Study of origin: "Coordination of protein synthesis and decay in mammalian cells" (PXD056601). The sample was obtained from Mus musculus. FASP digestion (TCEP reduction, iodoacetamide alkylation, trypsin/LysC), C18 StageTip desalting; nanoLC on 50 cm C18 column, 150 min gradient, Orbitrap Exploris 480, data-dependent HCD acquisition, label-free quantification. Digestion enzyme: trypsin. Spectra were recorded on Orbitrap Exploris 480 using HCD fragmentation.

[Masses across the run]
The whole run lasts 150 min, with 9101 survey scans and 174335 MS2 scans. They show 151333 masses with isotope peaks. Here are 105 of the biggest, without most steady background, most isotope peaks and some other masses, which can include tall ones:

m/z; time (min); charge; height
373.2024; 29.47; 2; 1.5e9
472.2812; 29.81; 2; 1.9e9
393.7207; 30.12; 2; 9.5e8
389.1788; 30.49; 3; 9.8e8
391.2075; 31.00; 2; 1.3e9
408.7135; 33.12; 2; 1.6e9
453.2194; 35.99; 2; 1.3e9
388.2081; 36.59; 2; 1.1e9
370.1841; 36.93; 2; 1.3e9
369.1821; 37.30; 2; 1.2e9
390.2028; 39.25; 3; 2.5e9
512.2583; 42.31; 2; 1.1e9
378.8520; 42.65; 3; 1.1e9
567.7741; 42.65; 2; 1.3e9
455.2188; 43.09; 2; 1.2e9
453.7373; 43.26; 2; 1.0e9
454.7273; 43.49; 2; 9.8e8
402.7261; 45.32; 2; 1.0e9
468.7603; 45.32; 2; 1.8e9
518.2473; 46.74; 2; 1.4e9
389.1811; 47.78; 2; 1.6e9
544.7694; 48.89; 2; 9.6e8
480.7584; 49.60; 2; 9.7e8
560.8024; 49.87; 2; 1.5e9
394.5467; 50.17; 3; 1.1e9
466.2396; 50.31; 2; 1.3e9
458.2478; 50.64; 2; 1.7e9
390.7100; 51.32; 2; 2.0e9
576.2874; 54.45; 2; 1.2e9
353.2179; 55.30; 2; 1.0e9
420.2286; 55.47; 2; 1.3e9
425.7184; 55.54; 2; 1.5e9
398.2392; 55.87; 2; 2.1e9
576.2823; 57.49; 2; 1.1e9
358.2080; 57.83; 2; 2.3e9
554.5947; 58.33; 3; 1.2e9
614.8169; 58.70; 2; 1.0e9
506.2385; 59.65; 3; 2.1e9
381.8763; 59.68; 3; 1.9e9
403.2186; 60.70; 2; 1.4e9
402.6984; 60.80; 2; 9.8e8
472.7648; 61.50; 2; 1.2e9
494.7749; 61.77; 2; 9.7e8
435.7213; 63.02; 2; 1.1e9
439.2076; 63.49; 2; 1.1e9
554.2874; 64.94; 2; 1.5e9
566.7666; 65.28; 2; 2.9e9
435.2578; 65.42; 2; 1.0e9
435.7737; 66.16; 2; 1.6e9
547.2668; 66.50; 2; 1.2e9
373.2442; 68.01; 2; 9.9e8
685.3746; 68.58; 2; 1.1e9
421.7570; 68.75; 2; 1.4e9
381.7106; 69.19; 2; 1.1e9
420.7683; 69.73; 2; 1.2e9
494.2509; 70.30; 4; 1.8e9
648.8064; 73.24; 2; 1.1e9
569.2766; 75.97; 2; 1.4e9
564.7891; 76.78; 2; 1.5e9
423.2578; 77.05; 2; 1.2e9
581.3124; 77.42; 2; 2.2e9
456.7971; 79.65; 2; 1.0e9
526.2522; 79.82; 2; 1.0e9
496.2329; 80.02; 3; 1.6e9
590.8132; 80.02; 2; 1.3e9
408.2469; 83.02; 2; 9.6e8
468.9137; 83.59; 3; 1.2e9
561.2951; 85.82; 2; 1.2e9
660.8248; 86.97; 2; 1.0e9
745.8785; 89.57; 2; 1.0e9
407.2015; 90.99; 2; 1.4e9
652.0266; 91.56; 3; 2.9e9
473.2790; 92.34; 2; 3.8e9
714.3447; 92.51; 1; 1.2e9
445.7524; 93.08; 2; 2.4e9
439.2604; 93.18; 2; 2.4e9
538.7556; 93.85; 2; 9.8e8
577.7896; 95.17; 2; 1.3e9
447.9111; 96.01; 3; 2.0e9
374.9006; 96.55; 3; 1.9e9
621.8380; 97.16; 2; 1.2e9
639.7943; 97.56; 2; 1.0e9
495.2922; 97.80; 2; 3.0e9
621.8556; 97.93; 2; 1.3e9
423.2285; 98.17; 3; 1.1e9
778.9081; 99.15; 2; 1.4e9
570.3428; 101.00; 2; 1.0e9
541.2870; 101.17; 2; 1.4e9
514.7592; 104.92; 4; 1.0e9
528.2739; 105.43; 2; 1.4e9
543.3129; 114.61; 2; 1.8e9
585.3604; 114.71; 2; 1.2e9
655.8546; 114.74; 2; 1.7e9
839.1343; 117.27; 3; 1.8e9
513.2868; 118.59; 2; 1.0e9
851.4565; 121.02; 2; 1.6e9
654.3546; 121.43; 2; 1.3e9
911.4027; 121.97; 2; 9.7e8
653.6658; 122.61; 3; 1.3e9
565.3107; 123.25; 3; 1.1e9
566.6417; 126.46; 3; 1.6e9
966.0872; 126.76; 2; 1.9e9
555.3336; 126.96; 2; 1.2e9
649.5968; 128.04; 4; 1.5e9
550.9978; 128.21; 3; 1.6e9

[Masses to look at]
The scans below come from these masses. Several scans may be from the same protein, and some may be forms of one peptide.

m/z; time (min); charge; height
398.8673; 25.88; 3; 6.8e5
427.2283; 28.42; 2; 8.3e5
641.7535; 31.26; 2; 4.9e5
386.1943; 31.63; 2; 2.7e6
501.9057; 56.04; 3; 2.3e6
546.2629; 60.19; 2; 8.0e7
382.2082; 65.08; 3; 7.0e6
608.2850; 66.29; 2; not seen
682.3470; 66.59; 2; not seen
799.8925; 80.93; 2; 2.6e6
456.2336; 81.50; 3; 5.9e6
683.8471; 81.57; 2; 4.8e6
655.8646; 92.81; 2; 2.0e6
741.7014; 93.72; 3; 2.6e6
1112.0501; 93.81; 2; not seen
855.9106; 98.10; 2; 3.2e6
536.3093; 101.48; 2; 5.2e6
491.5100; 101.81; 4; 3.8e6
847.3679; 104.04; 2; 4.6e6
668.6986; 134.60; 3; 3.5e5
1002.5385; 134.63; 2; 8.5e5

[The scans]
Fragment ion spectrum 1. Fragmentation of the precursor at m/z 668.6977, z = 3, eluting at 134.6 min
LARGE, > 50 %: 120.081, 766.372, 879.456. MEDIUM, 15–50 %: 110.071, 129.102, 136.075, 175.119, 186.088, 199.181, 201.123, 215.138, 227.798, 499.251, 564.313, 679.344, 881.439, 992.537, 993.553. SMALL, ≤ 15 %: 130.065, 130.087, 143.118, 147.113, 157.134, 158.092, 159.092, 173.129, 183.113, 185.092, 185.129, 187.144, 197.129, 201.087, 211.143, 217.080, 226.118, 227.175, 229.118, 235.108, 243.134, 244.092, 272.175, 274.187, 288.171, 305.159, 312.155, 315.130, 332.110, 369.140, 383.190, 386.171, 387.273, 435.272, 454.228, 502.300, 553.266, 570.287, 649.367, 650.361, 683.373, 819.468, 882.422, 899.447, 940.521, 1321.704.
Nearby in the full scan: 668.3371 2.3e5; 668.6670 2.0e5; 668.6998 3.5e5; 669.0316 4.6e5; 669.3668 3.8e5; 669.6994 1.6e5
Sequences that fit:
  ANEALAIDTLLISDELFR - 90%
From: Protein pelota homolog (Pelo, Q80X73)
Annotation:
- 120.081: F immonium
- 157.134: AL-CO internal
- 158.092: a2
- 173.129: IS-CO internal
- 175.119: y1
- 183.113: IS-H2O internal
- 185.129: AL internal
- 186.088: b2
- 187.144: TL-CO internal
- 197.129: TL-H2O internal
- 199.181: LL-CO internal
- 201.087: EA internal
- 201.123: IS internal
- 215.138: TL internal
- 217.080: DT internal
- 227.175: LL internal
- 229.118: ID internal
- 243.134: EL internal
- 244.092: NE internal
- 305.159: y2-NH3
- 315.130: b3
- 332.110: SDE internal
- 369.140: b4-NH3
- 386.171: b4
- 435.272: y3
- 499.251: b5
- 553.266: b6-NH3
- 564.313: y4
- 570.287: b6
- 679.344: y5
- 683.373: b7
- 766.372: y6
- 879.456: y7
- 881.439: b9-H2O
- 882.422: b9-NH3
- 899.447: b9
- 992.537: y8
- 1321.704: y11

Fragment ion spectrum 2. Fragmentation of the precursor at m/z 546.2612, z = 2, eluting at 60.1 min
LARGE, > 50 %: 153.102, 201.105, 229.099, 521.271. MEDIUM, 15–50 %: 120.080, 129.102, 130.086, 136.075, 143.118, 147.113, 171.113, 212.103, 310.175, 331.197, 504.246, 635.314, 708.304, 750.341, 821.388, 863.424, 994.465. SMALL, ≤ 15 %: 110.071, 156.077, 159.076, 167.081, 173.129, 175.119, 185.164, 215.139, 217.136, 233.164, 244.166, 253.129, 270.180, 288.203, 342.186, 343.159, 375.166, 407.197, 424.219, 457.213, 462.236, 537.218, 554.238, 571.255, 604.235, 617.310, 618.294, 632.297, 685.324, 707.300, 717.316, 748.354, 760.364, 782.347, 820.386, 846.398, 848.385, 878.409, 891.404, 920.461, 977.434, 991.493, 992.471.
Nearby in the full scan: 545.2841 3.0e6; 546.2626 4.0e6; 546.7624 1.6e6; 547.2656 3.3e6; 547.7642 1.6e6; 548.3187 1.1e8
Sequences that fit:
  PMIDNPNYK - 90%
From: Calnexin (Canx, P35564)
Annotation:
- 129.102: y1-H2O
- 130.086: y1-NH3
- 136.075: Y immonium
- 147.113: y1
- 201.105: a2
- 212.103: NP internal
- 229.099: b2
- 310.175: y2
- 342.186: b3
- 343.159: IDN internal
- 375.166: PNY internal
- 424.219: y3
- 457.213: b4
- 504.246: y4-NH3
- 521.271: y4
- 571.255: b5
- 635.314: y5
- 750.341: y6
- 782.347: b7
- 846.398: y7-NH3
- 863.424: y7
- 977.434: y8-NH3
- 994.465: y8
Likely also present: VAVLSC[Carbamidomethyl]EPSK, charge 2, m/z 545.28; its peaks: b2 171.113, b3 270.180, y3 331.197, y6 707.300, y7 820.386

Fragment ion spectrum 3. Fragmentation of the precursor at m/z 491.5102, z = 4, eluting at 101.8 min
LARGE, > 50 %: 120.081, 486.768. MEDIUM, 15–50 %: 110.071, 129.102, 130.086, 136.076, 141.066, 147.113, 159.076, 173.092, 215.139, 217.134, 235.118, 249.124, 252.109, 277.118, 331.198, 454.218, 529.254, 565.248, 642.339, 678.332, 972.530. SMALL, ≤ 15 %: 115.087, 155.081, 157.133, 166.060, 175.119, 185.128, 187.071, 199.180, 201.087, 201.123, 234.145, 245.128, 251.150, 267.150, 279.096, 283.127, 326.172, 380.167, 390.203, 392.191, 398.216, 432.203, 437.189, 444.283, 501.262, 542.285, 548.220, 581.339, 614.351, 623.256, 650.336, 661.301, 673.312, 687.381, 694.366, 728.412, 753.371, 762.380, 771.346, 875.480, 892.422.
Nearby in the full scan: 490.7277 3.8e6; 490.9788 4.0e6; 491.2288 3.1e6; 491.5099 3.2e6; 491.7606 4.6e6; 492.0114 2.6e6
Sequences that fit:
  NHQGQLIAEPFFHLPSK - 99%
From: Protein polybromo-1 (Pbrm1, Q8BSQ9)
Annotation:
- 110.071: H immonium
- 120.081: F immonium
- 129.102: y1-H2O
- 130.086: y1-NH3
- 147.113: y1
- 157.133: IA-CO internal
- 173.092: AE-CO internal
- 185.128: IA internal
- 201.087: AE internal
- 217.134: PF-CO internal
- 234.145: y2
- 245.128: PF internal
- 251.150: HL internal
- 252.109: b2
- 283.127: b5++
- 331.198: y3
- 380.167: b3
- 398.216: FHL internal
- 432.203: FFH internal
- 437.189: b4
- 444.283: y4
- 486.768: y8++
- 529.254: PFFH internal
- 542.285: y9-H2O++
- 548.220: b5-NH3
- 565.248: b5
- 581.339: y5
- 642.339: PFFHL internal
- 650.336: a6
- 661.301: b6-NH3
- 678.332: b6
- 728.412: y6
- 875.480: y7
- 972.530: y8

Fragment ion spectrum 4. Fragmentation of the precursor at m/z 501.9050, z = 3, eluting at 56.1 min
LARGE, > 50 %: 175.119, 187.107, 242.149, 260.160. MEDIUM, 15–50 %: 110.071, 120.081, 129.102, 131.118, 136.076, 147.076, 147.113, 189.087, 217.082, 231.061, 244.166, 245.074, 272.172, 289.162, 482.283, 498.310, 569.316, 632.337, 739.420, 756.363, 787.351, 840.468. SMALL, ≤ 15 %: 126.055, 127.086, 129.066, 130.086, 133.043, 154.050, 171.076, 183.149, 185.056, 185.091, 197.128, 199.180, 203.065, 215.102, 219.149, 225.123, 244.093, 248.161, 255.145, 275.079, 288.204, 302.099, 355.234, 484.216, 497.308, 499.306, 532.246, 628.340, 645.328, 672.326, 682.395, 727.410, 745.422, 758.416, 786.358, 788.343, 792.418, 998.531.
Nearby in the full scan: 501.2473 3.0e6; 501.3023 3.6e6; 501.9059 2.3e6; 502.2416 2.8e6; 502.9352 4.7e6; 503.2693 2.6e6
Sequences that fit:
  SEDSSGTTGLSGLHR - 99%
From: Protein polybromo-1 (Pbrm1, Q8BSQ9)
Annotation:
- 110.071: H immonium
- 175.119: y1
- 189.087: a2
- 217.082: b2
- 482.283: y4
- 569.316: y5
- 682.395: y6
- 739.420: y7
- 840.468: y8
- 998.531: y10

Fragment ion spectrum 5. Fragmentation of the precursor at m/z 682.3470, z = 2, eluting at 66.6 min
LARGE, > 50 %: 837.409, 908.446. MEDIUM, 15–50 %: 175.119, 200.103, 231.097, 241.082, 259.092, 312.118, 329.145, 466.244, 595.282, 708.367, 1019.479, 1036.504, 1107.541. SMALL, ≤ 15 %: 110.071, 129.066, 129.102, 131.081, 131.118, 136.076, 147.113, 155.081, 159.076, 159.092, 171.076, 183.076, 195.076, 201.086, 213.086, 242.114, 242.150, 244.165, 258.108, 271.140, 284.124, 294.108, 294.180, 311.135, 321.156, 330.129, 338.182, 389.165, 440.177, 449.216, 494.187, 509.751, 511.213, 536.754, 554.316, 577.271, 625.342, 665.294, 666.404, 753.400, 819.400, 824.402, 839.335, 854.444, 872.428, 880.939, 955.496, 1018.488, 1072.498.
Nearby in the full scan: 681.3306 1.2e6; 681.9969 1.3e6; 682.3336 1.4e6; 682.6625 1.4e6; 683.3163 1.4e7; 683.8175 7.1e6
Sequences that fit: unidentified
Part of the spectrum fits: EEAQAEIEQYR, charge 2, m/z 683.32; its peaks: y1 175.119, b2 259.092, b3 330.129, y2 338.182, y3 466.244, y4 595.282, y5 708.367, y6 837.409, y7 908.446, y8 1036.504, y9 1107.541

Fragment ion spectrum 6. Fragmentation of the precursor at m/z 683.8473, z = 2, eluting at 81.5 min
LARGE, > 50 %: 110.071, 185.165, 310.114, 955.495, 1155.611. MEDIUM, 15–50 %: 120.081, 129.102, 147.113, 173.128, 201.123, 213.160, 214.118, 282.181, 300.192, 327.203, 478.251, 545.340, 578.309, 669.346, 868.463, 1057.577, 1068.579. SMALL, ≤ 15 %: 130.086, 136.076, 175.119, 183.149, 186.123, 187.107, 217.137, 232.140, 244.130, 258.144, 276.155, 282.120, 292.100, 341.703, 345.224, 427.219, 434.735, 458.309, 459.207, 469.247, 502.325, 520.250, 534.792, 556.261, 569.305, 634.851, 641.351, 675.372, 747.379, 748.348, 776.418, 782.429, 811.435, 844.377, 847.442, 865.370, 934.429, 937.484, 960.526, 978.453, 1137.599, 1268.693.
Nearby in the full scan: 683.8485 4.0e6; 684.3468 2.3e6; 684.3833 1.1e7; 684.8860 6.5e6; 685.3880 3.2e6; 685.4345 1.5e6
Sequences that fit:
  DGHPITDELLEK - 99%
From: Neurolysin, mitochondrial (Nln, Q91YP2)
Annotation:
- 110.071: H immonium
- 129.102: y1-H2O
- 130.086: y1-NH3
- 147.113: y1
- 258.144: y2-H2O
- 276.155: y2
- 282.120: a3
- 310.114: b3
- 427.219: PITD internal
- 459.207: ITDE internal
- 502.325: y4
- 520.250: b5
- 556.261: PITDE internal
- 669.346: PITDEL internal
- 847.442: y7
- 865.370: b8
- 960.526: y8
- 978.453: b9
- 1057.577: y9
Likely also present: VISLSGEHSIIGR, charge 2, m/z 684.39; its peaks: y1 175.119, b2 213.160, y2 232.140, b3 300.192, y3 345.224, y4 458.309, y5 545.340, y8 868.463, y9 955.495, y10 1068.579, y11 1155.611, y12 1268.693

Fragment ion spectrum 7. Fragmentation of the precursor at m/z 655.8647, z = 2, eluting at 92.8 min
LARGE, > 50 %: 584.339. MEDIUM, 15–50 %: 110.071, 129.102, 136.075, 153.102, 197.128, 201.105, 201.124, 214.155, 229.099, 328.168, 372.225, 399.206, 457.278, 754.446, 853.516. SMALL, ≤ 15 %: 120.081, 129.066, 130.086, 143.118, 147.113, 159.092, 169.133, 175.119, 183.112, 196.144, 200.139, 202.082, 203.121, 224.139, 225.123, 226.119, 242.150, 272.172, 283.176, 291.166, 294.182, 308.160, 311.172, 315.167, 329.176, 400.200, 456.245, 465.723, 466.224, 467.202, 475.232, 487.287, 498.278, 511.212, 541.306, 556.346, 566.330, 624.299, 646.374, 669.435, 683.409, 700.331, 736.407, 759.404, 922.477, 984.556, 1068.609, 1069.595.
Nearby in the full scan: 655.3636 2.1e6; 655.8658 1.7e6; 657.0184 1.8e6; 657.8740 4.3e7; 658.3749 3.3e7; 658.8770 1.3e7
Sequences that fit: none found
Part of the spectrum fits: EVPMVAVPPVGSK, charge 2, m/z 655.36; its peaks: y1 147.113, y3 291.166, y5 487.287, y6 584.339, y7 683.409, y8 754.446, y9 853.516, y10 984.556

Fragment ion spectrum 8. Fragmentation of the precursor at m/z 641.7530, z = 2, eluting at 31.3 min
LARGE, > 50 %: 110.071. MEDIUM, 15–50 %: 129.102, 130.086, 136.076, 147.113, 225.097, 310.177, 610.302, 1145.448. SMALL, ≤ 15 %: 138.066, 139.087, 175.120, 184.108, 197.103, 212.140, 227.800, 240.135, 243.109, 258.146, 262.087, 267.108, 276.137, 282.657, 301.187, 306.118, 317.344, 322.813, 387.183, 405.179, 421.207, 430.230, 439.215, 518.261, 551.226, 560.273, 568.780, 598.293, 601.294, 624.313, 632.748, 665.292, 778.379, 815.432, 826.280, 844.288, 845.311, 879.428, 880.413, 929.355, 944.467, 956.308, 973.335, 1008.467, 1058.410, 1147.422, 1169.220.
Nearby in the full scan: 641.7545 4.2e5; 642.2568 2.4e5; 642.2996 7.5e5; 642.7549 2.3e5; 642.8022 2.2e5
Sequences that fit:
  HSENTC[Carbamidomethyl]DEYK - 99%
From: Histone-lysine N-methyltransferase SETD2 (Setd2, E9Q5F9)
Annotation:
- 110.071: H immonium
- 129.102: y1-H2O
- 130.086: y1-NH3
- 136.076: Y immonium
- 147.113: y1
- 197.103: a2
- 225.097: b2
- 262.087: TC[Carbamidomethyl] internal
- 310.177: y2
- 421.207: y3-H2O
- 439.215: y3
- 551.226: b5-H2O
- 632.748: prec-H2O++
- 826.280: b7-H2O
- 844.288: b7
- 929.355: y7
- 956.308: b8-NH3
- 973.335: b8
- 1058.410: y8
- 1145.448: y9

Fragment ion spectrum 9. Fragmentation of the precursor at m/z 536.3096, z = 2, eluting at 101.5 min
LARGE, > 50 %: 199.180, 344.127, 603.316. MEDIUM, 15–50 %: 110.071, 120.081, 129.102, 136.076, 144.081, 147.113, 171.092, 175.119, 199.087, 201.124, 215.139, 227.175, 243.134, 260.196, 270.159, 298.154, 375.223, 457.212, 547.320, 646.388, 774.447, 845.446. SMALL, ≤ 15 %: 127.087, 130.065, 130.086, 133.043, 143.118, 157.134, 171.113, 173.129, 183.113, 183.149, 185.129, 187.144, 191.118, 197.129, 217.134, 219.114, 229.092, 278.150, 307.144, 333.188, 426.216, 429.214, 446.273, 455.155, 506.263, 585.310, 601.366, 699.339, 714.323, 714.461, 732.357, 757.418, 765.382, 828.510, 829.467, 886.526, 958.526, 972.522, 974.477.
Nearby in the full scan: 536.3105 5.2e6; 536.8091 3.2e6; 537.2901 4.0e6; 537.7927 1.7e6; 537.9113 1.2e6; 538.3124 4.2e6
Sequences that fit:
  IILEPMDLK - 99%
From: Protein polybromo-1 (Pbrm1, Q8BSQ9)
Annotation:
- 129.102: y1-H2O
- 130.086: y1-NH3
- 147.113: y1
- 199.180: a2
- 227.175: b2
- 260.196: y2
- 344.127: PMD internal
- 375.223: y3
- 457.212: PMDL internal
- 506.263: y4
- 585.310: y5-H2O
- 603.316: y5
- 732.357: y6
- 845.446: y7
- 958.526: y8

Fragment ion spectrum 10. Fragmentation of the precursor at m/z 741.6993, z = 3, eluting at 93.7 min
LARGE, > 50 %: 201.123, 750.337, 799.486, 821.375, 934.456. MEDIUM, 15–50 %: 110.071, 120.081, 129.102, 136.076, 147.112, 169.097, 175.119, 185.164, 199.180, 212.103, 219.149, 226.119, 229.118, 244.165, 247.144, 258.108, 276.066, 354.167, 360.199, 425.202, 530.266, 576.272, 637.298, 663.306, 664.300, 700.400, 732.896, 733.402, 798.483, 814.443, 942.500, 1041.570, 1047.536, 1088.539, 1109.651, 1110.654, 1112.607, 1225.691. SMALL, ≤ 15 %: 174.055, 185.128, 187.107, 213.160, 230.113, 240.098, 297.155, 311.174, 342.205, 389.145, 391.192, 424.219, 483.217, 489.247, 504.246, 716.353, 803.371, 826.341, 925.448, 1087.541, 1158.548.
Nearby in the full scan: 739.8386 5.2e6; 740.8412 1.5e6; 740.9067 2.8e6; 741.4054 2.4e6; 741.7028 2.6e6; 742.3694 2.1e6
Sequences that fit:
  FTSSPQAREATLLASSSEAGGR - 90%
From: DNA-directed RNA polymerase I subunit RPA34 (Polr1g, Q76KJ5)
Annotation:
- 120.081: F immonium
- 175.119: y1
- 240.098: EAG-H2O internal
- 258.108: EAG internal
- 297.155: PQA internal
- 360.199: y4
- 576.272: y6
- 663.306: y7
- 750.337: y8
- 803.371: y9-H2O
- 821.375: y9
- 934.456: y10
- 1047.536: y11
- 1158.548: b11-H2O

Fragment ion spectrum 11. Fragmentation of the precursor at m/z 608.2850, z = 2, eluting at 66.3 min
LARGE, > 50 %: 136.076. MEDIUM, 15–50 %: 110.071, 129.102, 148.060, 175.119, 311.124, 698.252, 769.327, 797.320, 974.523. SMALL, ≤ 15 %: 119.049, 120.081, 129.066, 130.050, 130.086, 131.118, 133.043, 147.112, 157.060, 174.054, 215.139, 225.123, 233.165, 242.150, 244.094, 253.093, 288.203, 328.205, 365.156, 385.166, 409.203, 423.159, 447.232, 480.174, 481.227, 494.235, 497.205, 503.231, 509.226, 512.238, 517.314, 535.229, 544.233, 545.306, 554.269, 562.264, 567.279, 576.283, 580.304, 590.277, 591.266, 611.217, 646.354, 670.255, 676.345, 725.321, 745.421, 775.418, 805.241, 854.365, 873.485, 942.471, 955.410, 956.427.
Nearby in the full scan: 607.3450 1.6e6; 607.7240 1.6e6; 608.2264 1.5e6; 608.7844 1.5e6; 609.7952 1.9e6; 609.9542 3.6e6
Sequences that fit:
  FITEYDNSAR - 99%
From: Periphilin-1 (Pphln1, Q8K2H1)
Annotation:
- 120.081: F immonium
- 136.076: Y immonium
- 175.119: y1
- 233.165: a2
- 447.232: y4
- 480.174: YDNS internal
- 562.264: y5
- 725.321: y6
- 769.327: b6
- 854.365: y7
- 955.410: y8

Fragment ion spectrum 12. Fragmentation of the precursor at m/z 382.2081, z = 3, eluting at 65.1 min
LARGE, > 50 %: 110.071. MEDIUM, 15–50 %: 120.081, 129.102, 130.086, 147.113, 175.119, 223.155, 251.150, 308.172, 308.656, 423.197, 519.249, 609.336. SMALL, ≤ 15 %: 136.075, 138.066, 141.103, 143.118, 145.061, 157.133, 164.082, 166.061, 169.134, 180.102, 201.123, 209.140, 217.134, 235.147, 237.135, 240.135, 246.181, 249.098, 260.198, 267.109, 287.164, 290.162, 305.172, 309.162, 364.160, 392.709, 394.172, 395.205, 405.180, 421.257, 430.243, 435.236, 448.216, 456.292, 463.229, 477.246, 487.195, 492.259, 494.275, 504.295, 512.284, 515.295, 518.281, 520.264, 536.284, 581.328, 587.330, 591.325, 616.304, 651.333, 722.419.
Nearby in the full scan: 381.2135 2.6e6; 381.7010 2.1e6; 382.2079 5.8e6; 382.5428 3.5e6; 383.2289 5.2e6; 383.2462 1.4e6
Sequences that fit:
  N[Deamidated]GLHLPEHVK - 99%
From: Neurolysin, mitochondrial (Nln, Q91YP2)
Annotation:
- 110.071: H immonium
- 129.102: y1-H2O
- 130.086: y1-NH3
- 145.061: a2
- 147.113: y1
- 209.140: HV-CO internal
- 223.155: LH-CO internal
- 237.135: HV internal
- 246.181: y2
- 249.098: EH-H2O internal
- 251.150: LH internal
- 267.109: EH internal
- 287.164: y7+++
- 305.172: y5++
- 308.172: GLH internal
- 308.656: b6-NH3++
- 364.160: PEH internal
- 395.205: a4
- 421.257: GLHL internal
- 423.197: b4
- 430.243: y7++
- 463.229: PEHV internal
- 477.246: HLPE internal
- 494.275: y4-H2O
- 512.284: y4
- 515.295: y9++
- 536.284: b5
- 591.325: y5-H2O
- 609.336: y5
- 616.304: b6-NH3
- 722.419: y6

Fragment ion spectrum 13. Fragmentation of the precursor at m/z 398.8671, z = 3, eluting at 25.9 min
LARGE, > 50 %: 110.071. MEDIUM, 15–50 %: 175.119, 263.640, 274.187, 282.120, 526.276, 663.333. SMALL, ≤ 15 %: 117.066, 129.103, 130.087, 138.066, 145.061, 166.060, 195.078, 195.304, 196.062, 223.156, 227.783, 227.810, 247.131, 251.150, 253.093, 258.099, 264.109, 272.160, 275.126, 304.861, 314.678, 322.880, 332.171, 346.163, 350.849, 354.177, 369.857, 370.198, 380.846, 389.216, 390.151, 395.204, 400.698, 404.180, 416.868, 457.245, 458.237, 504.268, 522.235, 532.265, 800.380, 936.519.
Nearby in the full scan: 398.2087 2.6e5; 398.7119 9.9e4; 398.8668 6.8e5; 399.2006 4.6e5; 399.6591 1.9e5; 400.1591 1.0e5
Sequences that fit:
  SGHIHHHDVR - 99%
From: Cell division cycle protein 20 homolog (Cdc20, Q9JJ66)
Annotation:
- 110.071: H immonium
- 117.066: a2
- 145.061: b2
- 175.119: y1
- 223.156: HI-CO internal
- 247.131: HH-CO internal
- 251.150: HI internal
- 253.093: HD internal
- 263.640: y4++
- 264.109: b3-H2O
- 274.187: y2
- 275.126: HH internal
- 282.120: b3
- 332.171: y5++
- 350.849: y8+++
- 369.857: y9+++
- 389.216: y3
- 390.151: HHD internal
- 395.204: b4
- 400.698: y6++
- 457.245: y7++
- 504.268: a5
- 526.276: y4
- 532.265: b5
- 663.333: y5
- 800.380: y6

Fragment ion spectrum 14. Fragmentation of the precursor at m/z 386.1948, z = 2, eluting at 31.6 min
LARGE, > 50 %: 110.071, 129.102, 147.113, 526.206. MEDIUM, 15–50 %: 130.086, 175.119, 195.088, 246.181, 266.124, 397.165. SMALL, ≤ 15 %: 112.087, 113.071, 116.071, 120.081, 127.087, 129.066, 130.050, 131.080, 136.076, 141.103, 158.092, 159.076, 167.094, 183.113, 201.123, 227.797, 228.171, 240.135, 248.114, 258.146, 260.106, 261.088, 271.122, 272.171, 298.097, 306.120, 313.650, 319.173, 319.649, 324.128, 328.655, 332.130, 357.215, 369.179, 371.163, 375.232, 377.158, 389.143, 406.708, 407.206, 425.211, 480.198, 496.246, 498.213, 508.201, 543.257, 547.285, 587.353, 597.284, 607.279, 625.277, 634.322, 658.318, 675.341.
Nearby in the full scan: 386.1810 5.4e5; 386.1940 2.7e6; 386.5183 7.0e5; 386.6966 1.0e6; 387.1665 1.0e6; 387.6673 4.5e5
Sequences that fit:
  HGAMEVK - 99%
From: DNA-directed RNA polymerase I subunit RPA34 (Polr1g, Q76KJ5)
Annotation:
- 110.071: H immonium
- 129.066: GA internal
- 129.102: y1-H2O
- 130.086: y1-NH3
- 147.113: y1
- 167.094: a2
- 195.088: b2
- 228.171: y2-H2O
- 246.181: y2
- 248.114: b3-H2O
- 260.106: GAM internal
- 261.088: ME internal
- 266.124: b3
- 357.215: y3-H2O
- 397.165: b4
- 498.213: a5
- 508.201: b5-H2O
- 526.206: b5
- 597.284: a6
- 625.277: b6
- 634.322: y6

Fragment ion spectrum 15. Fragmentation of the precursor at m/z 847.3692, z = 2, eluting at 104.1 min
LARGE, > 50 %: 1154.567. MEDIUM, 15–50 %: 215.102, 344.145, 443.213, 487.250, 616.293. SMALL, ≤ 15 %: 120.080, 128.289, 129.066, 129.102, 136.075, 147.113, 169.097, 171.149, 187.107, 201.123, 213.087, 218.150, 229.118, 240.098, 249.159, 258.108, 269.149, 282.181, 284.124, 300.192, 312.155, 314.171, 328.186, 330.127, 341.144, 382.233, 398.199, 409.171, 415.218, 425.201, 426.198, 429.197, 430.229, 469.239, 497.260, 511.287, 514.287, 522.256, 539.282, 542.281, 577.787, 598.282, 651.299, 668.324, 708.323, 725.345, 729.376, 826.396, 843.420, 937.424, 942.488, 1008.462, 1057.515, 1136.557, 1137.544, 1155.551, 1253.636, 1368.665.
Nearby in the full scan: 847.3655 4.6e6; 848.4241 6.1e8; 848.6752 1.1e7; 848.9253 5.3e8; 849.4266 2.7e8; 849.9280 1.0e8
Sequences that fit:
  EQFC[Carbamidomethyl]DYMFQQAVK - 60%
From: Protein pelota homolog (Pelo, Q80X73), if the peptide is right
Annotation:
- 120.080: F immonium
- 129.102: y1-H2O
- 136.075: Y immonium
- 147.113: y1
- 240.098: b2-H2O
- 258.108: b2
- 300.192: y3-NH3

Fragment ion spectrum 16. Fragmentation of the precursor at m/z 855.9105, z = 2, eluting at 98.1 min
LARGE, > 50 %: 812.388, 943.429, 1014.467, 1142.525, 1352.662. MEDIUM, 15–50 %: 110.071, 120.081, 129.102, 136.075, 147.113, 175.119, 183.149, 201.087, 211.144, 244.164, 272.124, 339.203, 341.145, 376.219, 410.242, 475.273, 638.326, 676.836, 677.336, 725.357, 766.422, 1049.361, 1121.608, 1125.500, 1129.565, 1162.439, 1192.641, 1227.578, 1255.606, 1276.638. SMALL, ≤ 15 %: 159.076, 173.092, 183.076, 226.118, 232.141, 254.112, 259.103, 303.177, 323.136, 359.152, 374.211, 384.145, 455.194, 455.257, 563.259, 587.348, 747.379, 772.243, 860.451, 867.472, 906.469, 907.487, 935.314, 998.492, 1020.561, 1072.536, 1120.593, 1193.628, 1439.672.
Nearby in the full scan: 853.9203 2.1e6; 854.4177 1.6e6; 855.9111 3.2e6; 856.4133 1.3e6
Sequences that fit:
  EAASPLQAMSSYTAAGR - 99%
From: Neurolysin, mitochondrial (Nln, Q91YP2)
Annotation:
- 136.075: Y immonium
- 159.076: AS internal
- 173.092: a2
- 175.119: y1
- 183.076: b2-H2O
- 183.149: PL-CO internal
- 201.087: b2
- 211.144: PL internal
- 232.141: y2
- 254.112: b3-H2O
- 272.124: b3
- 303.177: y3
- 339.203: PLQ internal
- 341.145: b4-H2O
- 359.152: b4
- 374.211: y4
- 410.242: PLQA internal
- 638.326: y6
- 676.836: y13++
- 677.336: y13++ 13C
- 725.357: y7
- 812.388: y8
- 943.429: y9
- 1014.467: y10
- 1125.500: y11-NH3
- 1142.525: y11
- 1255.606: y12
- 1352.662: y13

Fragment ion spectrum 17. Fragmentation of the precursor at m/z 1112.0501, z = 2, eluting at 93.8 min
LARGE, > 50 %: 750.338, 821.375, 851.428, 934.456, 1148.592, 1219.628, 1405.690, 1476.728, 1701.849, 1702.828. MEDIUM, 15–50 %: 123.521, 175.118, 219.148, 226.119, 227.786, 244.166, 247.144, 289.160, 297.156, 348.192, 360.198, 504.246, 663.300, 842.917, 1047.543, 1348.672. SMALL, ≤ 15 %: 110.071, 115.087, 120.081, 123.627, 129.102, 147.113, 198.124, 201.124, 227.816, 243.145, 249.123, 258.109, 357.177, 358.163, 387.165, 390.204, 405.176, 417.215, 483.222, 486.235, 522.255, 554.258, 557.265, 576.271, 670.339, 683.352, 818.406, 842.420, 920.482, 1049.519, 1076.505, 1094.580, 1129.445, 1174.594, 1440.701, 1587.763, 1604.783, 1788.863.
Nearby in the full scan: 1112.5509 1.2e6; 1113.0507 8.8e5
Same neutral mass as scan 10, at another charge and at about the same time. Recurring here: scan 10's y1, y4, y6, y7, y8, y9, y10 and y11.
Sequences that fit:
  FTSSPQAREATLLASSSEAGGR - 99%
From: DNA-directed RNA polymerase I subunit RPA34 (Polr1g, Q76KJ5)
Annotation:
- 120.081: F immonium
- 175.118: y1
- 249.123: b2
- 258.109: EAG internal
- 289.160: y3
- 297.156: PQA internal
- 360.198: y4
- 405.176: b4-H2O
- 576.271: y6
- 663.300: y7
- 750.338: y8
- 821.375: y9
- 934.456: y10
- 1047.543: y11
- 1148.592: y12
- 1219.628: y13
- 1348.672: y14

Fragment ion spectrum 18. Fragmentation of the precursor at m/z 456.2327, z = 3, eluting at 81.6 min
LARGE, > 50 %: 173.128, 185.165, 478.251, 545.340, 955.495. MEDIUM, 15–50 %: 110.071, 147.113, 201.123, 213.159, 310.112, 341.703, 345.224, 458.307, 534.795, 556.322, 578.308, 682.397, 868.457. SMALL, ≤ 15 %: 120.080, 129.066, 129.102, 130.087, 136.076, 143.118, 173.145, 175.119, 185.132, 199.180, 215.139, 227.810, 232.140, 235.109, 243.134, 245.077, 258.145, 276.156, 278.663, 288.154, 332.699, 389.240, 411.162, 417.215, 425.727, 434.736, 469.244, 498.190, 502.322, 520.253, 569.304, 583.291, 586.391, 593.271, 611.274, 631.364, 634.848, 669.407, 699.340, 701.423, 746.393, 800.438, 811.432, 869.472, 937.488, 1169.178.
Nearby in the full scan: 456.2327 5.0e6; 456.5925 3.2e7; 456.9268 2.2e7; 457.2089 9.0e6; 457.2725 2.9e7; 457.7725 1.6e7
Same neutral mass as scan 6, at another charge and at about the same time. Shared peaks include scan 6's b3, b5, y1, y2 and y4.
Sequences that fit:
  DGHPITDELLEK - 90%
From: Neurolysin, mitochondrial (Nln, Q91YP2)
Annotation:
- 110.071: H immonium
- 129.102: y1-H2O
- 130.087: y1-NH3
- 147.113: y1
- 258.145: y2-H2O
- 276.156: y2
- 310.112: b3
- 389.240: y3
- 502.322: y4
- 520.253: b5
- 631.364: y5
- 746.393: y6
Likely also present: VISLSGEHSIIGR, charge 3, m/z 456.59; its peaks: y1 175.119, b2 213.159, y2 232.140, y3 345.224, y4 458.307, y5 545.340, y6 682.397, y8 868.457, y9 955.495

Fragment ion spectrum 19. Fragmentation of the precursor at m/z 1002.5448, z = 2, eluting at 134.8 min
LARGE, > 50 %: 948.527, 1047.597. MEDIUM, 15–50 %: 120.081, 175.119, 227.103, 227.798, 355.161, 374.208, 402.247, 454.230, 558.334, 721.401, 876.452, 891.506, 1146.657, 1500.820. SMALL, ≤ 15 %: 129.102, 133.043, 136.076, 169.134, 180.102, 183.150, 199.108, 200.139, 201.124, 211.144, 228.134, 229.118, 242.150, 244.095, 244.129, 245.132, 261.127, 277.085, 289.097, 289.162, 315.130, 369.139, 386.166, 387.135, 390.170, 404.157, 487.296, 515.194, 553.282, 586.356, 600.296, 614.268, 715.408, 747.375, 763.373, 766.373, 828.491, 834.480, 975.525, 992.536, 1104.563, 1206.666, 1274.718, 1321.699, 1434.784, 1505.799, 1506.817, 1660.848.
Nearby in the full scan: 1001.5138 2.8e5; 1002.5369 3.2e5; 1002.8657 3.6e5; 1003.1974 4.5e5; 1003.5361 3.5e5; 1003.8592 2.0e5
Same neutral mass as scan 1, at another charge and at about the same time. Shared peaks include that scan's b3, b4, y1, y6, y8 and y11.
Sequences that fit:
  ANEALAIDTLLISDELFR - 90%
From: Protein pelota homolog (Pelo, Q80X73)
Annotation:
- 120.081: F immonium
- 175.119: y1
- 315.130: b3
- 369.139: b4-NH3
- 386.166: b4
- 766.373: y6
- 975.525: y8-NH3
- 992.536: y8
- 1206.666: y10
- 1321.699: y11
- 1434.784: y12
Likely also present: LM[Oxidation]EPIYLVEIQC[Carbamidomethyl]PEQVVGGIYGVLNR, charge 3, m/z 1002.52; its peaks: b2 261.127, y2 289.162, b3 390.170, y3 402.247, y5 558.334, y6 721.401, b6 763.373, y7 834.480, b7 876.452, y8 891.506, y9 948.527, y10 1047.597, b9 1104.563, y11 1146.657, y12 1274.718, y14 1500.820, y15 1660.848

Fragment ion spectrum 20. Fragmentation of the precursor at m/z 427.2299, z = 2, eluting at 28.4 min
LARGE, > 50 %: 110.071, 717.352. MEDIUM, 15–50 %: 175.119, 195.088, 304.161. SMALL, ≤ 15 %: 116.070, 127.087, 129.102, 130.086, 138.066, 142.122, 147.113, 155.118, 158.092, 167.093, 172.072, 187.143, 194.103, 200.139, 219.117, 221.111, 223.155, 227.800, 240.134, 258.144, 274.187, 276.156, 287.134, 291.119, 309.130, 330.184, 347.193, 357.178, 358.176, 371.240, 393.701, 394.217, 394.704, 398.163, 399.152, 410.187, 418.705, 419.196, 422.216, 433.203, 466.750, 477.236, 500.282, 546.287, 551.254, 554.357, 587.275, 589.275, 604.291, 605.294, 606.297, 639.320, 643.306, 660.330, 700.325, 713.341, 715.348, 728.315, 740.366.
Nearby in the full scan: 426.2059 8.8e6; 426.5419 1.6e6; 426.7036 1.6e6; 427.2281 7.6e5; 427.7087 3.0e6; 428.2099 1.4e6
Sequences that fit:
  LTGPSHNK - 70%
From: Protein polybromo-1 (Pbrm1, Q8BSQ9), if the peptide is right
Annotation:
- 110.071: H immonium
- 129.102: y1-H2O
- 130.086: y1-NH3
- 147.113: y1
- 187.143: a2
- 639.320: y6
- 740.366: y7

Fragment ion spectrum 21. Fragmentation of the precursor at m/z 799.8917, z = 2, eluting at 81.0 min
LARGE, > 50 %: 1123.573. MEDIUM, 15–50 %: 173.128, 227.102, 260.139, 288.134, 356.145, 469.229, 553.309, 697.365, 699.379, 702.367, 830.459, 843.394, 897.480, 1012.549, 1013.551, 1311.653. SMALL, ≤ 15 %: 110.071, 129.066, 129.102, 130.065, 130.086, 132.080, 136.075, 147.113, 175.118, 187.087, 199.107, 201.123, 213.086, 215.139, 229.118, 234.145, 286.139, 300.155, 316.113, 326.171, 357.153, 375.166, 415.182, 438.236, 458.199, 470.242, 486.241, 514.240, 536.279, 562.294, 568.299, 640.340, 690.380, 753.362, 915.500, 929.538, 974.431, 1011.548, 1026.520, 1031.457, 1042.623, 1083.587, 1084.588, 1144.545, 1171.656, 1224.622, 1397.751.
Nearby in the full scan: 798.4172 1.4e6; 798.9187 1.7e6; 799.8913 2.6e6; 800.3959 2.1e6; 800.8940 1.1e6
Sequences that fit:
  TWSTPEVTGSPPSPR - 99%
From: Rab9 effector protein with kelch motifs (Rabepk, Q8VCH5)
Annotation:
- 175.118: y1
- 260.139: a2
- 286.139: STP internal
- 288.134: b2
- 326.171: PEV internal
- 357.153: b3-H2O
- 375.166: b3
- 415.182: STPE internal
- 458.199: b4-H2O
- 536.279: y5-NH3
- 553.309: y5
- 562.294: y11++
- 640.340: y6
- 697.365: y7
- 897.480: y9
- 1026.520: y10
- 1123.573: y11
- 1224.622: y12
- 1311.653: y13

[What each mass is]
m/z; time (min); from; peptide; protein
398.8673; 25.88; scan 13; SGHIHHHDVR; Cdc20
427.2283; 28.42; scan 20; LTGPSHNK (uncertain); Pbrm1, if the peptide is right
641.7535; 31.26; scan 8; HSENTC[Carbamidomethyl]DEYK; Setd2
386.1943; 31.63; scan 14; HGAMEVK; Polr1g
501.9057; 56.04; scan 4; SEDSSGTTGLSGLHR; Pbrm1
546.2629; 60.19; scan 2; PMIDNPNYK; Canx
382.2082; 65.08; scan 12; N[Deamidated]GLHLPEHVK; Nln
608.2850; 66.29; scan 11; FITEYDNSAR; Pphln1
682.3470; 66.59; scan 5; unknown; -
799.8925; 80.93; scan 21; TWSTPEVTGSPPSPR; Rabepk
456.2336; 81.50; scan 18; DGHPITDELLEK; Nln
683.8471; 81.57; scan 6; DGHPITDELLEK; Nln
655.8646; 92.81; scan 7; unknown; -
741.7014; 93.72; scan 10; FTSSPQAREATLLASSSEAGGR; Polr1g
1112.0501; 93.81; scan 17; FTSSPQAREATLLASSSEAGGR; Polr1g
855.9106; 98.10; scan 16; EAASPLQAMSSYTAAGR; Nln
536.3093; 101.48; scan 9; IILEPMDLK; Pbrm1
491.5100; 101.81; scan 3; NHQGQLIAEPFFHLPSK; Pbrm1
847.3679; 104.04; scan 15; EQFC[Carbamidomethyl]DYMFQQAVK (uncertain); Pelo, if the peptide is right
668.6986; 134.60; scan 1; ANEALAIDTLLISDELFR; Pelo
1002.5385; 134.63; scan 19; ANEALAIDTLLISDELFR; Pelo

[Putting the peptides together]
- Scans 3, 4 and 9: 3 peptides of Protein polybromo-1 (Pbrm1, Q8BSQ9). These scans cover residues 398-414, 561-569 and 931-945 of its 1634 residues. Scan 20 may belong here too.
- Scans 6, 12, 16 and 18: 3 peptides of Neurolysin, mitochondrial (Nln, Q91YP2). These scans cover residues 29-45, 176-185 and 551-562 of its 704 residues.
- Scans 10, 14 and 17: 2 peptides of DNA-directed RNA polymerase I subunit RPA34 (Polr1g, Q76KJ5). These scans cover residues 83-104 and 196-202 of its 399 residues.